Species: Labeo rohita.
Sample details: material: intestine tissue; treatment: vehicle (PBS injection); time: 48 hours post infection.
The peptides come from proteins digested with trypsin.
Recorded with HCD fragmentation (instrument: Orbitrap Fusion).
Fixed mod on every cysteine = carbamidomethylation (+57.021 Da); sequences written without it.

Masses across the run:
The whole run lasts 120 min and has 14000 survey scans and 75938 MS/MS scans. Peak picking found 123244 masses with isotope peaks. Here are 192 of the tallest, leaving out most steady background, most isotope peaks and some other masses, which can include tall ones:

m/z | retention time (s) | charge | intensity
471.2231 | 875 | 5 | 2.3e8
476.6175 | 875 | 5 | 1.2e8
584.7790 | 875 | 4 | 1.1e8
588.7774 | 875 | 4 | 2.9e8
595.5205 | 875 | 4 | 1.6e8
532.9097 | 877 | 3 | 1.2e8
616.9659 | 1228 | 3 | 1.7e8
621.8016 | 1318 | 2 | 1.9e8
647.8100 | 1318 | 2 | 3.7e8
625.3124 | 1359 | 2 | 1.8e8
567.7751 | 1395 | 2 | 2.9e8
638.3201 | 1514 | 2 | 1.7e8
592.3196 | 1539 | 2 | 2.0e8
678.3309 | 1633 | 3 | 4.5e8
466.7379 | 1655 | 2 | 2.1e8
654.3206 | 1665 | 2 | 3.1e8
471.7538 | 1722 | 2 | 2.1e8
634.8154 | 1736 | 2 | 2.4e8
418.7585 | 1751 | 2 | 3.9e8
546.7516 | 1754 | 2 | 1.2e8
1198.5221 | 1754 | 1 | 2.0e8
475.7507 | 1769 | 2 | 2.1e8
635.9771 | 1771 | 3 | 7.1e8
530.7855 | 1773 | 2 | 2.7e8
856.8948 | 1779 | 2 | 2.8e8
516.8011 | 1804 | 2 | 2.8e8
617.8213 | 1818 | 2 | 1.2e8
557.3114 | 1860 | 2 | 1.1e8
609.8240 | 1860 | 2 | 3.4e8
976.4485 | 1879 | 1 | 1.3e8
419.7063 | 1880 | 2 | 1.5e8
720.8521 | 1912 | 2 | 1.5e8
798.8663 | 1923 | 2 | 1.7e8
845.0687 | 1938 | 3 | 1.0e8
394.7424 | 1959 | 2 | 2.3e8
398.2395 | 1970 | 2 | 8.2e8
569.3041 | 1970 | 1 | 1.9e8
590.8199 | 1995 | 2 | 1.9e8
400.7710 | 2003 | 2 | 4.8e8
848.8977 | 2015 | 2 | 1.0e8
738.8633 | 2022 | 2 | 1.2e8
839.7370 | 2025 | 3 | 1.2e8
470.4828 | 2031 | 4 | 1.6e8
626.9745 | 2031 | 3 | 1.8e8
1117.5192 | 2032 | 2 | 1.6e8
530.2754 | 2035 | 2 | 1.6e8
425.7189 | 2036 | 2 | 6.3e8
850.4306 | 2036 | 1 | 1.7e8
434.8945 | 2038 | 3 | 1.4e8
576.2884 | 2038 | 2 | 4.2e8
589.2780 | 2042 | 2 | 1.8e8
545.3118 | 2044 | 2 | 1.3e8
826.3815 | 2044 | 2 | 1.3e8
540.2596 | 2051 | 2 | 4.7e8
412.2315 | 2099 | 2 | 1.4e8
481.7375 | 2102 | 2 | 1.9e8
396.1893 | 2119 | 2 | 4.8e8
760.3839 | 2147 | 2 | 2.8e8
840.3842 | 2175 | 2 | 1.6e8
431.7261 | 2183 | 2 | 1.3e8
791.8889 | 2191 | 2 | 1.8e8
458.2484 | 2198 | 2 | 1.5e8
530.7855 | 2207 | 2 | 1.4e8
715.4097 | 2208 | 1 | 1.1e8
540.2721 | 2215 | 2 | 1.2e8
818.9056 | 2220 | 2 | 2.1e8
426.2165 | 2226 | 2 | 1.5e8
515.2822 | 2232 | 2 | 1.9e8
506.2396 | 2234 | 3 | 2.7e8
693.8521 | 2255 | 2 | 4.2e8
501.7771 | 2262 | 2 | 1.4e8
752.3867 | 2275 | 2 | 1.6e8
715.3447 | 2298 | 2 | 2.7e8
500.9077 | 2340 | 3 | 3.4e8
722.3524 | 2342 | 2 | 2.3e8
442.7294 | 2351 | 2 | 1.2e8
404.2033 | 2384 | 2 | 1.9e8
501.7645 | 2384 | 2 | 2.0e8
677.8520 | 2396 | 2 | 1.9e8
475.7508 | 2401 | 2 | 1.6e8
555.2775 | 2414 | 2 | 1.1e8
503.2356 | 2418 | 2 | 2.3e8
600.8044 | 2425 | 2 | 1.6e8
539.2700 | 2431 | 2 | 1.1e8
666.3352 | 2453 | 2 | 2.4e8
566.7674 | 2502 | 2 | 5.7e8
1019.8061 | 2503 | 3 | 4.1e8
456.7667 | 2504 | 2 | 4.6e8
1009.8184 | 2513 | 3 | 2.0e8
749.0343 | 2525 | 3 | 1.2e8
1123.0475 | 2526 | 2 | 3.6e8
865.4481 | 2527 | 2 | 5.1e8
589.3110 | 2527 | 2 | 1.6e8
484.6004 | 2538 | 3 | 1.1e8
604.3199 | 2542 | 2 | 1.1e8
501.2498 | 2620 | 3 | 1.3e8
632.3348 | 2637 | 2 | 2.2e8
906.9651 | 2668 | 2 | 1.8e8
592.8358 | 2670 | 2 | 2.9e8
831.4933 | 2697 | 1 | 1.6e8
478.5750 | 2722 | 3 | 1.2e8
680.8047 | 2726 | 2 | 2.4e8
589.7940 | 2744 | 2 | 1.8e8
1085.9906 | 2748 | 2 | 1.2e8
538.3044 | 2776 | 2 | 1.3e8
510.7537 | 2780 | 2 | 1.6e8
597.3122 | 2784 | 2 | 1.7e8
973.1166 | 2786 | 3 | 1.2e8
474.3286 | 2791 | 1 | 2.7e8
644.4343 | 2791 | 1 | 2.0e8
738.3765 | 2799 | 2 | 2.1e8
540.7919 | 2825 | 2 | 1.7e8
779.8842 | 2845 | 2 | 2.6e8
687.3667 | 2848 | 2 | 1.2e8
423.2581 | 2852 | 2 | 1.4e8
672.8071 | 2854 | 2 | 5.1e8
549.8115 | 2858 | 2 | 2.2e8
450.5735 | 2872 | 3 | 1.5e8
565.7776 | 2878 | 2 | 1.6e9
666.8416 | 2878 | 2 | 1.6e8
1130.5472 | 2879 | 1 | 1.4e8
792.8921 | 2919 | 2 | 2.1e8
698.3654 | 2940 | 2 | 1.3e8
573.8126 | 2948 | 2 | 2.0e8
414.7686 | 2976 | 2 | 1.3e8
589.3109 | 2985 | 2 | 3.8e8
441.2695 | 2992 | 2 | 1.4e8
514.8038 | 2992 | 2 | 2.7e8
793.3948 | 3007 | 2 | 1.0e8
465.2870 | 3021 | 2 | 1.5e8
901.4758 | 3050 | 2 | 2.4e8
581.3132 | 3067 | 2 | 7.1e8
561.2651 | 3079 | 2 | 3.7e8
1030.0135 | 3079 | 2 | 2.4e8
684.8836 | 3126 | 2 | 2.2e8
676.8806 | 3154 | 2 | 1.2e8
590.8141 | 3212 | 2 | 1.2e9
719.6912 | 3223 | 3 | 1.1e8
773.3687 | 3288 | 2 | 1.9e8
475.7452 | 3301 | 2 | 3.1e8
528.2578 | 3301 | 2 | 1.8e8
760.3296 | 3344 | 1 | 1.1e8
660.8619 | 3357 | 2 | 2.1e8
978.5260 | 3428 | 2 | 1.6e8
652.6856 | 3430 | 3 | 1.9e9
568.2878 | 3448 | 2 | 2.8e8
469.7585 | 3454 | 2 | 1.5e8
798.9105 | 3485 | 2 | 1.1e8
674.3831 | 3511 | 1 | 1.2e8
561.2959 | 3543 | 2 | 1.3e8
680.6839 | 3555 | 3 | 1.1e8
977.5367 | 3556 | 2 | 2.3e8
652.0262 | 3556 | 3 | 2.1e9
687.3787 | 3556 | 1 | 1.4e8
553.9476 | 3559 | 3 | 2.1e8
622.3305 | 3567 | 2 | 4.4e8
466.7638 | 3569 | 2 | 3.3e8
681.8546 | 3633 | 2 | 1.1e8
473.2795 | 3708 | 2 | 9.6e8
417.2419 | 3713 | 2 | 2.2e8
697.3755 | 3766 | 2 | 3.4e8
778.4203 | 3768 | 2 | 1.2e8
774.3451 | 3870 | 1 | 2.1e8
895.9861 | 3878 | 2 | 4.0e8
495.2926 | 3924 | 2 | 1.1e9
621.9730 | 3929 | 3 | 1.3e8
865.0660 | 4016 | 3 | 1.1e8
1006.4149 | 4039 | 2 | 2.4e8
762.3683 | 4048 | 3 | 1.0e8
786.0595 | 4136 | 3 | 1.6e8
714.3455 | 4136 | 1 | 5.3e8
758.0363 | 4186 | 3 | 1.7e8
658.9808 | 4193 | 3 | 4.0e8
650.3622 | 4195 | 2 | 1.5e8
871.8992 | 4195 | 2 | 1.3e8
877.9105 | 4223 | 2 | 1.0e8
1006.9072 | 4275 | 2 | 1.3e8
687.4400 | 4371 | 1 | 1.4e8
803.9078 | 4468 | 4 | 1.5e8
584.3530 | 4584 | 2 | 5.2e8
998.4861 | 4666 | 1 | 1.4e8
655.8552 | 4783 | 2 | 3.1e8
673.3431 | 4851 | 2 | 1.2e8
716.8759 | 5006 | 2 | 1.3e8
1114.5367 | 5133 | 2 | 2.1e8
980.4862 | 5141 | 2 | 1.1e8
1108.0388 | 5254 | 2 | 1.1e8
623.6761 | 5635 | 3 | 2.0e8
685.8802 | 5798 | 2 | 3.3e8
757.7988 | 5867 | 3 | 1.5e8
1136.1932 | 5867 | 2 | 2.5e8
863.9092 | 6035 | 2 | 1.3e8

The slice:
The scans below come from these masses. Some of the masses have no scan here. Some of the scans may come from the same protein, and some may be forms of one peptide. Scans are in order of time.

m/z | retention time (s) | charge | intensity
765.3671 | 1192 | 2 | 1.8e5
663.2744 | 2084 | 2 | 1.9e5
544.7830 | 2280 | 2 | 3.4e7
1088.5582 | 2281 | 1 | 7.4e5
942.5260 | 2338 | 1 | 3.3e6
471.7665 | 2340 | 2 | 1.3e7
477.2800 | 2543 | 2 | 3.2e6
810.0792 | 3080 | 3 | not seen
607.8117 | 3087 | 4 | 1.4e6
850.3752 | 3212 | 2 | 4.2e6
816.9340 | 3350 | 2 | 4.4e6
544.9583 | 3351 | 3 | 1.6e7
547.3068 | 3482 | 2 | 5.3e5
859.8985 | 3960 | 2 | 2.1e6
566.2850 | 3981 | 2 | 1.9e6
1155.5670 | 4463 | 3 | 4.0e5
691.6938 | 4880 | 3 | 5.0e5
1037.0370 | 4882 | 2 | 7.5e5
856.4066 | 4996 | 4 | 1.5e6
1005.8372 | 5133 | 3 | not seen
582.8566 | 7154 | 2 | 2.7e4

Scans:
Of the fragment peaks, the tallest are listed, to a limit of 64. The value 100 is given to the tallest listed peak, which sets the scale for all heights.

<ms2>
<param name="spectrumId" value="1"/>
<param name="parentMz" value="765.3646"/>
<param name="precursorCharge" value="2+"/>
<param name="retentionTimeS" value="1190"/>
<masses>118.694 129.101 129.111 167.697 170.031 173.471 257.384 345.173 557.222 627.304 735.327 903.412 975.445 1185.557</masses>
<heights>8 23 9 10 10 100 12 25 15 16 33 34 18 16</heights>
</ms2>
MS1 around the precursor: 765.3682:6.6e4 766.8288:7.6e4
Fragment matches: y6 at 735.327, y8 at 903.412, y11 at 1185.557, b3 at 345.173, b6 at 627.304, y1-H2O at 129.101
Likeliest peptide: TKDPANPAPETCTK
Conf.: 0.60
From: Polyamine deacetylase HDAC10 (H4Q32_018711, A0ABQ8LCZ0), if the peptide is right

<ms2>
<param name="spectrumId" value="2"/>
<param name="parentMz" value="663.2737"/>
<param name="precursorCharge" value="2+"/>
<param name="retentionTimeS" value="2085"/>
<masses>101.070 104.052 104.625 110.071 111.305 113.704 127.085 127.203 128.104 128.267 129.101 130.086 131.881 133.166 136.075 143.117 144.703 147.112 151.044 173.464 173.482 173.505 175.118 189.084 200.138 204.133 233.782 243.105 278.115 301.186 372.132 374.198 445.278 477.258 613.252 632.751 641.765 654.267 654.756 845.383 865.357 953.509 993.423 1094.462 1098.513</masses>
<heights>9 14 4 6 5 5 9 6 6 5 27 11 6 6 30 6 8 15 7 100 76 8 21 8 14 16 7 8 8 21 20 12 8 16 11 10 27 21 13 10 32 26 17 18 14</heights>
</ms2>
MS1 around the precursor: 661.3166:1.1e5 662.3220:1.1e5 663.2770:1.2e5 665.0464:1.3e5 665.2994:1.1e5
Fragment matches: no ion series assigned
Likeliest peptide: unassigned

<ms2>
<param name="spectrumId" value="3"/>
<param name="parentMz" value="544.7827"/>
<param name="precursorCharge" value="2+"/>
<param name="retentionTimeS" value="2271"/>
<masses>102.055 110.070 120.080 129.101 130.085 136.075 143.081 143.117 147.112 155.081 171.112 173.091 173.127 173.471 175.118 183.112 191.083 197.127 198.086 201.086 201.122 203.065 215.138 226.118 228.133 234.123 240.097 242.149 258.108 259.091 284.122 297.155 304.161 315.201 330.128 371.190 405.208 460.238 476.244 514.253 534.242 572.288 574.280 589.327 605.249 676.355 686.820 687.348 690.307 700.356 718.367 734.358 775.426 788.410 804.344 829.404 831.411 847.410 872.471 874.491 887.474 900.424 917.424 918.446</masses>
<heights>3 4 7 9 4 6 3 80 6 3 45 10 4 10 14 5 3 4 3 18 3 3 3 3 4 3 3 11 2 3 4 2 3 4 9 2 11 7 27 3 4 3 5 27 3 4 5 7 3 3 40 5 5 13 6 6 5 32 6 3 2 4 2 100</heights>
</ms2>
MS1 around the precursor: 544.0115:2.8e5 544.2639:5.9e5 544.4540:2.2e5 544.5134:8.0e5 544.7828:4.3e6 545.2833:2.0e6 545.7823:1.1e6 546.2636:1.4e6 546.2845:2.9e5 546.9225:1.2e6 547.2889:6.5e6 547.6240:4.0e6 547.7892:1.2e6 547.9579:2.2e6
Fragment matches: y1 at 175.118, y2 at 304.161, y3 at 405.208, y4 at 476.244, y5 at 589.327, y6 at 718.367, y7 at 847.410, y8 at 918.446, b2 at 171.112, b3 at 242.149, b4 at 371.190, y6-H2O at 700.356, y7-H2O at 829.404, a2 at 143.117, int(AT-H2O) at 155.081, int(AT) at 173.091, int(AE) at 201.086, int(EE) at 259.091, int(AEE) at 330.128, immonium E at 102.055
Likeliest peptide: AVAEELATER
Conf.: 0.99
From: Betaine--homocysteine S-methyltransferase 1 (ROHU_035422, A0A498LHW4)

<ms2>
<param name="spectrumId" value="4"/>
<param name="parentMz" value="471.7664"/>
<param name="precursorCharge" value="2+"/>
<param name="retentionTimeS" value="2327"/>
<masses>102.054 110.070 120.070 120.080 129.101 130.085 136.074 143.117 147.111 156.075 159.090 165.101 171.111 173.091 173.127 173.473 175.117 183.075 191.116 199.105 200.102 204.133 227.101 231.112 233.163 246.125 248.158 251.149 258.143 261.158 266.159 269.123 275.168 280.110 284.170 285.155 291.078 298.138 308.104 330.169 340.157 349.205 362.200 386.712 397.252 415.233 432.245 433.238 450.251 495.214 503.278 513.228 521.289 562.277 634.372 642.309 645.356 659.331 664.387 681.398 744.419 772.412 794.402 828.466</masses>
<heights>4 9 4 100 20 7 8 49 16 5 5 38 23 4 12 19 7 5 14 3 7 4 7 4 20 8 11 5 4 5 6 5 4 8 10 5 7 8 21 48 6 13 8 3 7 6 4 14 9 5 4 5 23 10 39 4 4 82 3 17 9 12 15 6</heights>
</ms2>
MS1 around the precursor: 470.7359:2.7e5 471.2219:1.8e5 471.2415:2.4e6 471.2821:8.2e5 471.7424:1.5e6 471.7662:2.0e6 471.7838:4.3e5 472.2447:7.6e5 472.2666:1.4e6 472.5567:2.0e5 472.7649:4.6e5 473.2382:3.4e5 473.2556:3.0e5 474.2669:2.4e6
Fragment matches: y1 at 147.111, y2 at 275.168, y3 at 362.200, y4 at 433.238, y5 at 562.277, y6 at 659.331, y6^2+ at 330.169, y7 at 772.412, y7^2+ at 386.712, b2 at 171.111, y1-H2O at 129.101, y1-NH3 at 130.085, y2-NH3 at 258.143, y6-NH3 at 642.309, a2 at 143.117, int(PEA) at 298.138, int(PEASQ) at 513.228, immonium E at 102.054
Likeliest peptide: GILPEASQK
Conf.: 0.99
From: Betaine--homocysteine S-methyltransferase 1 (ROHU_035422, A0A498LHW4)
Apparently also in the isolation window: FCIATTTK, 2+, precursor 471.24. Ions: y2 at 248.158, b2 at 308.104, y3 at 349.205, y4 at 450.251, y5 at 521.289, y6 at 634.372, y7 at 794.402

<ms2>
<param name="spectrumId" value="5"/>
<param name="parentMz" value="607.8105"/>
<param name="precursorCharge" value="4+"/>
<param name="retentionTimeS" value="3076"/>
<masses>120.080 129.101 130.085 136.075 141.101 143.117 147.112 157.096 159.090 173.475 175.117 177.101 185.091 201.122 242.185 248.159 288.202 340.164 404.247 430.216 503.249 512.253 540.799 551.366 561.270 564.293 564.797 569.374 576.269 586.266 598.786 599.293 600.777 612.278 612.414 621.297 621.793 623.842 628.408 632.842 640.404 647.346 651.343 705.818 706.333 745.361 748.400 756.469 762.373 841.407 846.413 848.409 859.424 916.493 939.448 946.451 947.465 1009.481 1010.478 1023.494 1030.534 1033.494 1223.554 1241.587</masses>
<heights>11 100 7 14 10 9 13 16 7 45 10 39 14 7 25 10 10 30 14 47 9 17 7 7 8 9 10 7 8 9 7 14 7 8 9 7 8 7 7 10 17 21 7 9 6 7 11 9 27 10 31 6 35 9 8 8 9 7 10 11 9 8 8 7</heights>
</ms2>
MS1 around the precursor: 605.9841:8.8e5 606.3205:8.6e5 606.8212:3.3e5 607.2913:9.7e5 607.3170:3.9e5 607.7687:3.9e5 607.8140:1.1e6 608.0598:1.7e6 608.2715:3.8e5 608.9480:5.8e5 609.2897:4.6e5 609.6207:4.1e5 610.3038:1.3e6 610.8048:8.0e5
Fragment matches: y1 at 147.112, y2 at 248.159, y4 at 404.247, y6 at 647.346, y7 at 762.373, y8 at 859.424, y8^2+ at 430.216, y9 at 946.451, y10 at 1033.494, b2 at 242.185, b10^2+ at 540.799, b12^2+ at 632.842, y1-H2O at 129.101, y1-NH3 at 130.085, y8-H2O at 841.407, b12-H2O^2+ at 623.842, immonium W at 159.090
Likeliest peptide: LKPASGRPLCPSMSSPDGWGVTK
Conf.: 0.99
From: Betaine--homocysteine S-methyltransferase 1 (ROHU_035422, A0A498LHW4)

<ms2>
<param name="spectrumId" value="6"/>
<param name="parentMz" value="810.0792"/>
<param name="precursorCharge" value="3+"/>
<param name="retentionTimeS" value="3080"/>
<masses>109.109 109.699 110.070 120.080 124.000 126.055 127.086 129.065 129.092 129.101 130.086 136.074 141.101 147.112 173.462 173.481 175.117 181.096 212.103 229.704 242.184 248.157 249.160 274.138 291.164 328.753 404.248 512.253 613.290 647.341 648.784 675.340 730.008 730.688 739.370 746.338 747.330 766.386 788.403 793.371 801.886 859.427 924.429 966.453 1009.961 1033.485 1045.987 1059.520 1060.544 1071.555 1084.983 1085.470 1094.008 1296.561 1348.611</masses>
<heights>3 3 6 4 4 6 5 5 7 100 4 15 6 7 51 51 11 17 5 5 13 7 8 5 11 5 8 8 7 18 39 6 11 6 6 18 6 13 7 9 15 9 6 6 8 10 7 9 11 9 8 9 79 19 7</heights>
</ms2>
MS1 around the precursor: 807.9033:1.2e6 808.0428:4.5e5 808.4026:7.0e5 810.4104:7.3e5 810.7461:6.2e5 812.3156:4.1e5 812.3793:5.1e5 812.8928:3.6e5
Same neutral mass as scan 5, at another charge and at about the same time. Recurring here: scan 5's b2, y1, y2, y4, y6, y8 and y10.
Fragment matches: y1 at 147.112, y2 at 248.157, y4 at 404.248, y6 at 647.341, y8 at 859.427, y10 at 1033.485, y13 at 1348.611, y18^2+ at 966.453, y19^2+ at 1009.961, y21^2+ at 1094.008, b2 at 242.184, b5^2+ at 249.160, y1-H2O at 129.101, y1-NH3 at 130.086
Likeliest peptide: LKPASGRPLCPSMSSPDGWGVTK
Conf.: 0.90
From: Betaine--homocysteine S-methyltransferase 1 (ROHU_035422, A0A498LHW4)

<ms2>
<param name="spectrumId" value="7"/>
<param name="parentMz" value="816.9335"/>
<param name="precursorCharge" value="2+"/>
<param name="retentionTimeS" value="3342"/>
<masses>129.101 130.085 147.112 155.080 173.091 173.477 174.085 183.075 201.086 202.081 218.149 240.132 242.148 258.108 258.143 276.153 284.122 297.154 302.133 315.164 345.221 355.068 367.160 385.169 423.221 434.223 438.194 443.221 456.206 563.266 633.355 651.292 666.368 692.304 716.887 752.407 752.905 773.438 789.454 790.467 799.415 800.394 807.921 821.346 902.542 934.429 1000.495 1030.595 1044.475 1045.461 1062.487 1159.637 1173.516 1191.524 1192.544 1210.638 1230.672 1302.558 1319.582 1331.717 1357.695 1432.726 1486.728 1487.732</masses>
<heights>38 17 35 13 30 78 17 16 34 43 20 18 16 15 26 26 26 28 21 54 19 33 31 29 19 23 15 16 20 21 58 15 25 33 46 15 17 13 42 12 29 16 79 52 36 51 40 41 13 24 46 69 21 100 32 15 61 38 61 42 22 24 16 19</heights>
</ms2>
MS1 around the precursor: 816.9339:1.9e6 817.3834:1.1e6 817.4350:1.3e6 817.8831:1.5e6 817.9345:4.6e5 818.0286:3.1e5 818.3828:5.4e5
Fragment matches: y1 at 147.112, y2 at 276.153, y3 at 423.221, y5 at 633.355, y6 at 789.454, y7 at 902.542, y8 at 1030.595, y9 at 1159.637, y10 at 1230.672, y11 at 1331.717, y11^2+ at 666.368, y12^2+ at 716.887, y13^2+ at 752.407, b2 at 201.086, b3 at 302.133, b9 at 1000.495, b11 at 1210.638, b12 at 1357.695, b13 at 1486.728, y1-H2O at 129.101, y1-NH3 at 130.085, y2-H2O at 258.143, b2-H2O at 183.075, b3-H2O at 284.122, b4-H2O at 385.169, b5-H2O at 456.206, a2 at 173.091, p-H2O^2+ at 807.921, int(QL) at 242.148, int(EQ) at 258.108, y13^2+ isotope at 752.905, b13 isotope at 1487.732
Likeliest peptide: EATTAEQLRPLFEK
Conf.: 0.99
From: Betaine--homocysteine S-methyltransferase 1 (ROHU_035422, A0A498LHW4)
Apparently also in the isolation window: NSLQEQLEEESEAK, 2+, precursor 817.38. Ions: b2 at 202.081, y2 at 218.149, b3 at 315.164, y4 at 434.223, b4 at 443.221, y5 at 563.266, y6 at 692.304, y7 at 821.346, y8 at 934.429, y9 at 1062.487, y10 at 1191.524, y11 at 1319.582

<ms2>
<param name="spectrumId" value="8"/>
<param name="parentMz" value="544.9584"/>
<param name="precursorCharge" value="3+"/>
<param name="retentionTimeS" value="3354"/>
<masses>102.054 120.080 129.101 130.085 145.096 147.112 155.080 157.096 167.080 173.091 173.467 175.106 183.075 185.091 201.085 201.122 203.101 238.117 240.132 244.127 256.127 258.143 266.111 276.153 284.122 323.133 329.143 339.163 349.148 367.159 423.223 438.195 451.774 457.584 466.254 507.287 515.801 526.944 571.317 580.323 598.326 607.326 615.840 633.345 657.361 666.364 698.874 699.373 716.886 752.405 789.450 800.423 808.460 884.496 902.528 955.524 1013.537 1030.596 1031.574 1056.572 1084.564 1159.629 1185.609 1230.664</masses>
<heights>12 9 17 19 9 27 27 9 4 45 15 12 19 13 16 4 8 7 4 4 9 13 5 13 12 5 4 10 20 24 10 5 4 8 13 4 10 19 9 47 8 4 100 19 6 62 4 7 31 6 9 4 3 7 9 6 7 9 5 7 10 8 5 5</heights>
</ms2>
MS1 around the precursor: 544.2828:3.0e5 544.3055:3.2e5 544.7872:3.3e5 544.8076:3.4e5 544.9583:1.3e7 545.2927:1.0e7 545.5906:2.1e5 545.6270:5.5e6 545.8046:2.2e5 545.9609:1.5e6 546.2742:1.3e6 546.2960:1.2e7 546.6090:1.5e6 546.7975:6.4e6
The same neutral mass as scan 7, in a different charge state and at about the same time. Recurring here: that scan's y3, y6, y8, y9, y10, y11^2+, y12^2+ and y13^2+.
Fragment matches: y1 at 147.112, y2 at 276.153, y3 at 423.223, y6 at 789.450, y7^2+ at 451.774, y8 at 1030.596, y8^2+ at 515.801, y9 at 1159.629, y9^2+ at 580.323, y10 at 1230.664, y10^2+ at 615.840, y11^2+ at 666.364, y12^2+ at 716.886, y13^2+ at 752.405, b2 at 201.085, y1-H2O at 129.101, y1-NH3 at 130.085, y2-H2O at 258.143, y8-NH3^2+ at 507.287, y9-H2O^2+ at 571.317, y10-NH3^2+ at 607.326, y11-H2O^2+ at 657.361, b2-H2O at 183.075, b3-H2O at 284.122, a1 at 102.054, a2 at 173.091, int(TT-CO) at 175.106, int(TT-H2O) at 185.091, int(TT) at 203.101, int(AEQ) at 329.143, immonium F at 120.080
Likeliest peptide: EATTAEQLRPLFEK
Conf.: 0.99
From: Betaine--homocysteine S-methyltransferase 1 (ROHU_035422, A0A498LHW4)

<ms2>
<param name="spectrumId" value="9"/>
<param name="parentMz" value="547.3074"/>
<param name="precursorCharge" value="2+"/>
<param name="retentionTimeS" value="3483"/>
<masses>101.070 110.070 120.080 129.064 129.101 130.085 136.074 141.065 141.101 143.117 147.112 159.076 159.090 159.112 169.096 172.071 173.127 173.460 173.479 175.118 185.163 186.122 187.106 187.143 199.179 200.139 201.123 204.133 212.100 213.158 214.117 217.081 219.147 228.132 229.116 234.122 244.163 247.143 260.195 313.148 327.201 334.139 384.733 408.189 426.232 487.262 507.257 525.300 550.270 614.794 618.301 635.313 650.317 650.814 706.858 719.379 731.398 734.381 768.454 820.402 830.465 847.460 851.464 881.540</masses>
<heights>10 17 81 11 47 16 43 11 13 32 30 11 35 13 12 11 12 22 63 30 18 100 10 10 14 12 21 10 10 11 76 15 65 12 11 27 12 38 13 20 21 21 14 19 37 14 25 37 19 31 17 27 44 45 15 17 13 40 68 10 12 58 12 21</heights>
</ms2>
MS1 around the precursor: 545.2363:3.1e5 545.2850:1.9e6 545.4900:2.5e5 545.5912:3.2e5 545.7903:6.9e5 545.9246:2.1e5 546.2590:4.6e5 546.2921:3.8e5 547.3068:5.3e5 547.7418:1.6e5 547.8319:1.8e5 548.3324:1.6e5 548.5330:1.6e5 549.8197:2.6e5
Fragment matches: y1 at 147.112, y3 at 408.189, y4 at 507.257, y5 at 635.313, y6 at 734.381, y7 at 847.460, b2 at 247.143, y1-H2O at 129.101, y1-NH3 at 130.085, a2 at 219.147, int(VQV) at 327.201, immonium Q at 101.070, immonium F at 120.080
Likeliest peptide: VFLVQVCTK
Conf.: 0.99
From: Polyamine deacetylase HDAC10 (H4Q32_018711, A0ABQ8LCZ0)

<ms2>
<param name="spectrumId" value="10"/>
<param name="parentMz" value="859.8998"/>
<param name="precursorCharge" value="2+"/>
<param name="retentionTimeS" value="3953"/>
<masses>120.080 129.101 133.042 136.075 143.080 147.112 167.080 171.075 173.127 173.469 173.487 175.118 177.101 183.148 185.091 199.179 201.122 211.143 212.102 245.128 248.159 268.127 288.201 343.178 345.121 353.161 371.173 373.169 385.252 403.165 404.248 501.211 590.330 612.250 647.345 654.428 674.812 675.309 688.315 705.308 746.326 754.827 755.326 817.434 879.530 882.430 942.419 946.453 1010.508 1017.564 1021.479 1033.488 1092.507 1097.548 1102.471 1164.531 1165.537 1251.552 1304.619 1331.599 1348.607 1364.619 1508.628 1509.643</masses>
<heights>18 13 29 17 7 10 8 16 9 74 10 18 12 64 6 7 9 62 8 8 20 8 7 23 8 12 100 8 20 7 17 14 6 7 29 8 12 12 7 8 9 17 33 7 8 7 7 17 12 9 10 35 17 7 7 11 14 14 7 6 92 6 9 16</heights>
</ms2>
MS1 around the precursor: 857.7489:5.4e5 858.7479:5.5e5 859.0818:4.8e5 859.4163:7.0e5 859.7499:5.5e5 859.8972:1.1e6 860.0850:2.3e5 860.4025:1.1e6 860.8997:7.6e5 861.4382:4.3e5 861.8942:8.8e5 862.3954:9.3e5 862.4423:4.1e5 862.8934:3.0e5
Against scan 5, this peptide measures about 709.43 Da lighter. The peaks in common include that scan's y1, y2, y4, y6, y9 and y10.
Fragment matches: y1 at 147.112, y2 at 248.159, y4 at 404.248, y5 at 590.330, y6 at 647.345, y9 at 946.453, y10 at 1033.488, y11 at 1164.531, y12 at 1251.552, y13 at 1348.607, y13^2+ at 674.812, y14 at 1508.628, y14^2+ at 754.827, b2 at 211.143, b3 at 371.173, y1-H2O at 129.101, y13-NH3 at 1331.599, y14-NH3^2+ at 746.326, b3-H2O at 353.161, b7-H2O at 755.326, a2 at 183.148, a3 at 343.178, int(PS-H2O) at 167.080, int(VT-CO) at 173.127, int(PS) at 185.091, int(VT) at 201.122, int(CPS) at 345.121, int(PSMS) at 403.165, immonium C(cam) at 133.042, y13^2+ isotope at 675.309, y11 isotope at 1165.537, y14 isotope at 1509.643
Likeliest peptide: PLCPSMSSPDGWGVTK
Conf.: 0.99
From: Betaine--homocysteine S-methyltransferase 1 (ROHU_035422, A0A498LHW4)

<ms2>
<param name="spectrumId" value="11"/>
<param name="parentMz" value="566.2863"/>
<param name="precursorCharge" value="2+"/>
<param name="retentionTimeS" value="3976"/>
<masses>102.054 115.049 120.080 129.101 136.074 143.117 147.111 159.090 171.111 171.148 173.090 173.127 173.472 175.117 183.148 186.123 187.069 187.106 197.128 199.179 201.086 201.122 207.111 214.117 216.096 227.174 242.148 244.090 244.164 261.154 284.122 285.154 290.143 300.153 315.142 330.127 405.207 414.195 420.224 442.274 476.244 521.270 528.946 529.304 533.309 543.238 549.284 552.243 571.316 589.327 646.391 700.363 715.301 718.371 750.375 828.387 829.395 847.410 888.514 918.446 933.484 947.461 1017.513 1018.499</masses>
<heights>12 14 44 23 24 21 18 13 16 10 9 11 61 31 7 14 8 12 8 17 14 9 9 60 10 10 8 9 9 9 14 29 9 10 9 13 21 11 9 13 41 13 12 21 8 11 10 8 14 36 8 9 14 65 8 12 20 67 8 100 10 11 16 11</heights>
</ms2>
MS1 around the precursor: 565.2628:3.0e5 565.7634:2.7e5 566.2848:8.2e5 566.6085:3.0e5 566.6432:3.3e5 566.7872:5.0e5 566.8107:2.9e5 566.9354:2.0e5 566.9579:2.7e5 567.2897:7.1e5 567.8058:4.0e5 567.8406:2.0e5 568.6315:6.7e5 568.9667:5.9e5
Relative to scan 3, the neutral mass is about 43.01 Da heavier. The peaks in common include scan 3's y1, y3, y4, y5, y6, y7 and y8. Moved by the same mass: that scan's b2 to 214.117, b3 to 285.154, b4 to 414.195.
Fragment matches: y1 at 175.117, y3 at 405.207, y4 at 476.244, y5 at 589.327, y6 at 718.371, y7 at 847.410, y8 at 918.446, y9 at 1017.513, b1 at 115.049, b2 at 214.117, b3 at 285.154, b4 at 414.195, b5 at 543.238, y5-H2O at 571.316, y6-H2O at 700.363, y7-H2O at 829.395, a2 at 186.123, int(VA-CO) at 143.117, int(VA) at 171.111, int(AT) at 173.090, int(AE) at 201.086, int(VAE) at 300.153, int(AEE) at 330.127, immonium E at 102.054
Likeliest peptide: [+43.0058]-AVAEELATER
Conf.: 0.90
From: Betaine--homocysteine S-methyltransferase 1 (ROHU_035422, A0A498LHW4)

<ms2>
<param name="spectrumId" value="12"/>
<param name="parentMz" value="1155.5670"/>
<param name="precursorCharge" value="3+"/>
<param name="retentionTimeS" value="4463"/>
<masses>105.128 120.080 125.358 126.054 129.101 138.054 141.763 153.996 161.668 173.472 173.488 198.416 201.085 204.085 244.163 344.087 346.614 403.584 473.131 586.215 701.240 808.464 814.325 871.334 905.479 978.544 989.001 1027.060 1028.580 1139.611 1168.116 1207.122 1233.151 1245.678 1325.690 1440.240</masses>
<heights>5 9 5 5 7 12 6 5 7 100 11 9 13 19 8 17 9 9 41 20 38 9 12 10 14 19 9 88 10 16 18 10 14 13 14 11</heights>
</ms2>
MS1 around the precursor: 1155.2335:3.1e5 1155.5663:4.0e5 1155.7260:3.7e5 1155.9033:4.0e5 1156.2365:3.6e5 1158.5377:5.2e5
Fragment matches: no ion series assigned
Likeliest peptide: no reliable match

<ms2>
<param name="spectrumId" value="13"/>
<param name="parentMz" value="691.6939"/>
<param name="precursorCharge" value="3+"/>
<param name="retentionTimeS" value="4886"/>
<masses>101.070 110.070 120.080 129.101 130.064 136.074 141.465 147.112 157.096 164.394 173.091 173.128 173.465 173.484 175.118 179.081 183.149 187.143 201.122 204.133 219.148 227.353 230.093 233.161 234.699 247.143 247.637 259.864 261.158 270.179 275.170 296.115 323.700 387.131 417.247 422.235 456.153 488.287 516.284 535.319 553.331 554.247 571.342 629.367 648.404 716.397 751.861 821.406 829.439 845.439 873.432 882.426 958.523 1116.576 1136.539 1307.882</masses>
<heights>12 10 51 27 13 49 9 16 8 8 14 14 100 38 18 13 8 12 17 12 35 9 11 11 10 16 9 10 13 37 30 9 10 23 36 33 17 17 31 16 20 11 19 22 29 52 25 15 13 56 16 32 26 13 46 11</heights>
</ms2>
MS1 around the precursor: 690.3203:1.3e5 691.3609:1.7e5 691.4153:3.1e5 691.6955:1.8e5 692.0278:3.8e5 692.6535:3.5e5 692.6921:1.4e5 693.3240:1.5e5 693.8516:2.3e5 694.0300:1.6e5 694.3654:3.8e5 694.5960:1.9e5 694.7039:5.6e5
Fragment matches: y1 at 175.118, y4 at 516.284, y5 at 629.367, y6 at 716.397, y7 at 845.439, y8 at 958.523, y13^2+ at 751.861, b2 at 201.122, b6 at 571.342, b6-H2O at 553.331, a2 at 173.128, int(PCE) at 387.131, immonium Q at 101.070
Likeliest peptide: LSGLTVPCESALESIQNVR
Conf.: 0.90
From: Polyamine deacetylase HDAC10 (H4Q32_018711, A0ABQ8LCZ0)

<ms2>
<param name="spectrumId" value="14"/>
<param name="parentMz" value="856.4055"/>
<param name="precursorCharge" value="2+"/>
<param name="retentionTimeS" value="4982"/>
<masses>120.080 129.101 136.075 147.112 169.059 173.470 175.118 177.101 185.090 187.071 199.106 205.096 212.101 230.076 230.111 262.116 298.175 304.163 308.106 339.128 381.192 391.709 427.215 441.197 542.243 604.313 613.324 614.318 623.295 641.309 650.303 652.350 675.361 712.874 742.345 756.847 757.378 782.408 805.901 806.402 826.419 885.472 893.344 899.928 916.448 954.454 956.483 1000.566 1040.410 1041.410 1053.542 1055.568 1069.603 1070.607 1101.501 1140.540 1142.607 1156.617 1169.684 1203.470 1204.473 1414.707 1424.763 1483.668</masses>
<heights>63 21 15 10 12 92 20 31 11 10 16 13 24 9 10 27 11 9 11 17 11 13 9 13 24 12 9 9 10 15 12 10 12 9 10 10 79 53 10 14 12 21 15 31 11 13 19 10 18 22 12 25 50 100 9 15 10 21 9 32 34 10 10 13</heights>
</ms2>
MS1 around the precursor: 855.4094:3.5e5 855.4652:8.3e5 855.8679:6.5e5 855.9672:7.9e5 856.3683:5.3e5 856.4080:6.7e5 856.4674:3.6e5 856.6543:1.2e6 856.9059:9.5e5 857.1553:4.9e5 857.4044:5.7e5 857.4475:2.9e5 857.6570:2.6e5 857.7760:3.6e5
Fragment matches: y1 at 147.112, y8 at 954.454, y9 at 1053.542, y10 at 1140.540, b2 at 230.111, y1-H2O at 129.101, b2-H2O at 212.101, immonium F at 120.080
Likeliest peptide: QTPNMSVEELMAFSK
Conf.: 0.65
From: Polyamine deacetylase HDAC10 (H4Q32_018711, A0ABQ8LCZ0), if the peptide is right
Apparently also in the isolation window: TPVEDVPLAIAPFQGR, 2+, precursor 855.47. Ions: y1 at 175.118, b2 at 199.106, b3 at 298.175, b4 at 427.215, b5 at 542.243, y5 at 604.313, b6 at 641.309, y10 at 1069.603

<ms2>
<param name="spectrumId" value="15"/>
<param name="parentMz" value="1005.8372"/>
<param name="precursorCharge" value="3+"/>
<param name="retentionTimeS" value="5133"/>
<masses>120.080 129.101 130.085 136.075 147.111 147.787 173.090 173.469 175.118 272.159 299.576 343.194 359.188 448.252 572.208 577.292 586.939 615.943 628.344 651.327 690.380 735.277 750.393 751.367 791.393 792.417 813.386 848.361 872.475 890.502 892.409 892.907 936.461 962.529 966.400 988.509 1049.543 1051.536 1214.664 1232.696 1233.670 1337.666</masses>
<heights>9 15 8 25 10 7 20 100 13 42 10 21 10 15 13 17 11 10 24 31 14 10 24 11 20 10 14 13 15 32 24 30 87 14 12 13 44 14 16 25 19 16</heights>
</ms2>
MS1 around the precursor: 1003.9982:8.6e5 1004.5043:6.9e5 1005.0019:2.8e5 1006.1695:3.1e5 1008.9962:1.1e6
Fragment matches: y1 at 147.111, y6 at 651.327, y7 at 750.393, y9 at 936.461, y10 at 1049.543, y16^2+ at 892.409, b2 at 173.090, b3 at 272.159, b4 at 343.194, b13 at 1232.696, y1-H2O at 129.101, y1-NH3 at 130.085, b13-H2O at 1214.664, int(PPPGV) at 448.252, int(PEGCQ) at 572.208, int(PPPGVE) at 577.292, int(PEGCQY) at 735.277, immonium Y at 136.075, y16^2+ isotope at 892.907
Likeliest peptide: TAVAPPPGVEISLPEGCQYLGEVSQSTTK
Conf.: 0.90
From: Polyamine deacetylase HDAC10 (H4Q32_018711, A0ABQ8LCZ0)

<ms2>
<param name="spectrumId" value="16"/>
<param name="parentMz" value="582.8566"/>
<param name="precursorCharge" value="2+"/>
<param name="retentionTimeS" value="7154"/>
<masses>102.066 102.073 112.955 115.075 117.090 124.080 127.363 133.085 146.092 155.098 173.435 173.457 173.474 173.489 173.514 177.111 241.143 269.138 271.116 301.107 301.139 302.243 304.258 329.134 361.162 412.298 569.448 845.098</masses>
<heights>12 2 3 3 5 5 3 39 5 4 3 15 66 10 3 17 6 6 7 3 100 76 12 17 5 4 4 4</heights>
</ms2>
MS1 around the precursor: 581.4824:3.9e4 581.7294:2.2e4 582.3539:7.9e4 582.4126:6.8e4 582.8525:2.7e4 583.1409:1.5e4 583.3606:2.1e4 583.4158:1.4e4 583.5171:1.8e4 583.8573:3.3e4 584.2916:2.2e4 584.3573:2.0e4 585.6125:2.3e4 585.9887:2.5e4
Fragment matches: no ion series assigned
Likeliest peptide: no confident match

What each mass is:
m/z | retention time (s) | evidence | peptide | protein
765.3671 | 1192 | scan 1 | TKDPANPAPETCTK (uncertain) | Polyamine deacetylase HDAC10 (A0ABQ8LCZ0), if the peptide is right
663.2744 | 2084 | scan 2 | not assigned | -
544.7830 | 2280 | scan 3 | AVAEELATER | Betaine--homocysteine S-methyltransferase 1 (A0A498LHW4)
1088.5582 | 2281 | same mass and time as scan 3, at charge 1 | AVAEELATER | Betaine--homocysteine S-methyltransferase 1 (A0A498LHW4)
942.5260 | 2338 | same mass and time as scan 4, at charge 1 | GILPEASQK | Betaine--homocysteine S-methyltransferase 1 (A0A498LHW4)
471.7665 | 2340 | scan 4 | GILPEASQK | Betaine--homocysteine S-methyltransferase 1 (A0A498LHW4)
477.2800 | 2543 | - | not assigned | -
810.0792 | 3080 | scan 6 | LKPASGRPLCPSMSSPDGWGVTK | Betaine--homocysteine S-methyltransferase 1 (A0A498LHW4)
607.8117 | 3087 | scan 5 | LKPASGRPLCPSMSSPDGWGVTK | Betaine--homocysteine S-methyltransferase 1 (A0A498LHW4)
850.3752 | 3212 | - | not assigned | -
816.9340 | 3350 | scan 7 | EATTAEQLRPLFEK | Betaine--homocysteine S-methyltransferase 1 (A0A498LHW4)
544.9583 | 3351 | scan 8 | EATTAEQLRPLFEK | Betaine--homocysteine S-methyltransferase 1 (A0A498LHW4)
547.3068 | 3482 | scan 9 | VFLVQVCTK | Polyamine deacetylase HDAC10 (A0ABQ8LCZ0)
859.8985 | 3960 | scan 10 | PLCPSMSSPDGWGVTK | Betaine--homocysteine S-methyltransferase 1 (A0A498LHW4)
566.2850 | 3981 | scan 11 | [+43.0058]-AVAEELATER | Betaine--homocysteine S-methyltransferase 1 (A0A498LHW4)
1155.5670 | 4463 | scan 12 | not assigned | -
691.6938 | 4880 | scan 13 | LSGLTVPCESALESIQNVR | Polyamine deacetylase HDAC10 (A0ABQ8LCZ0)
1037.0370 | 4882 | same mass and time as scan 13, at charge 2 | LSGLTVPCESALESIQNVR | Polyamine deacetylase HDAC10 (A0ABQ8LCZ0)
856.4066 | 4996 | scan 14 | QTPNMSVEELMAFSK (uncertain) | Polyamine deacetylase HDAC10 (A0ABQ8LCZ0), if the peptide is right
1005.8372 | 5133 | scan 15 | TAVAPPPGVEISLPEGCQYLGEVSQSTTK | Polyamine deacetylase HDAC10 (A0ABQ8LCZ0)
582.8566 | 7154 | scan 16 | not assigned | -

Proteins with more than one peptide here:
- Scans 3, 4, 5, 6, 7, 8, 10 and 11: 5 peptides of Betaine--homocysteine S-methyltransferase 1 (ROHU_035422, A0A498LHW4). These scans cover residues 355-373, 401-423 and 433-446 of its 451 residues.
- Scans 9, 13 and 15: 3 peptides of Polyamine deacetylase HDAC10 (H4Q32_018711, A0ABQ8LCZ0). These scans cover residues 237-255, 322-350 and 435-443 of its 581 residues. Scans 1 and 14 may belong here too.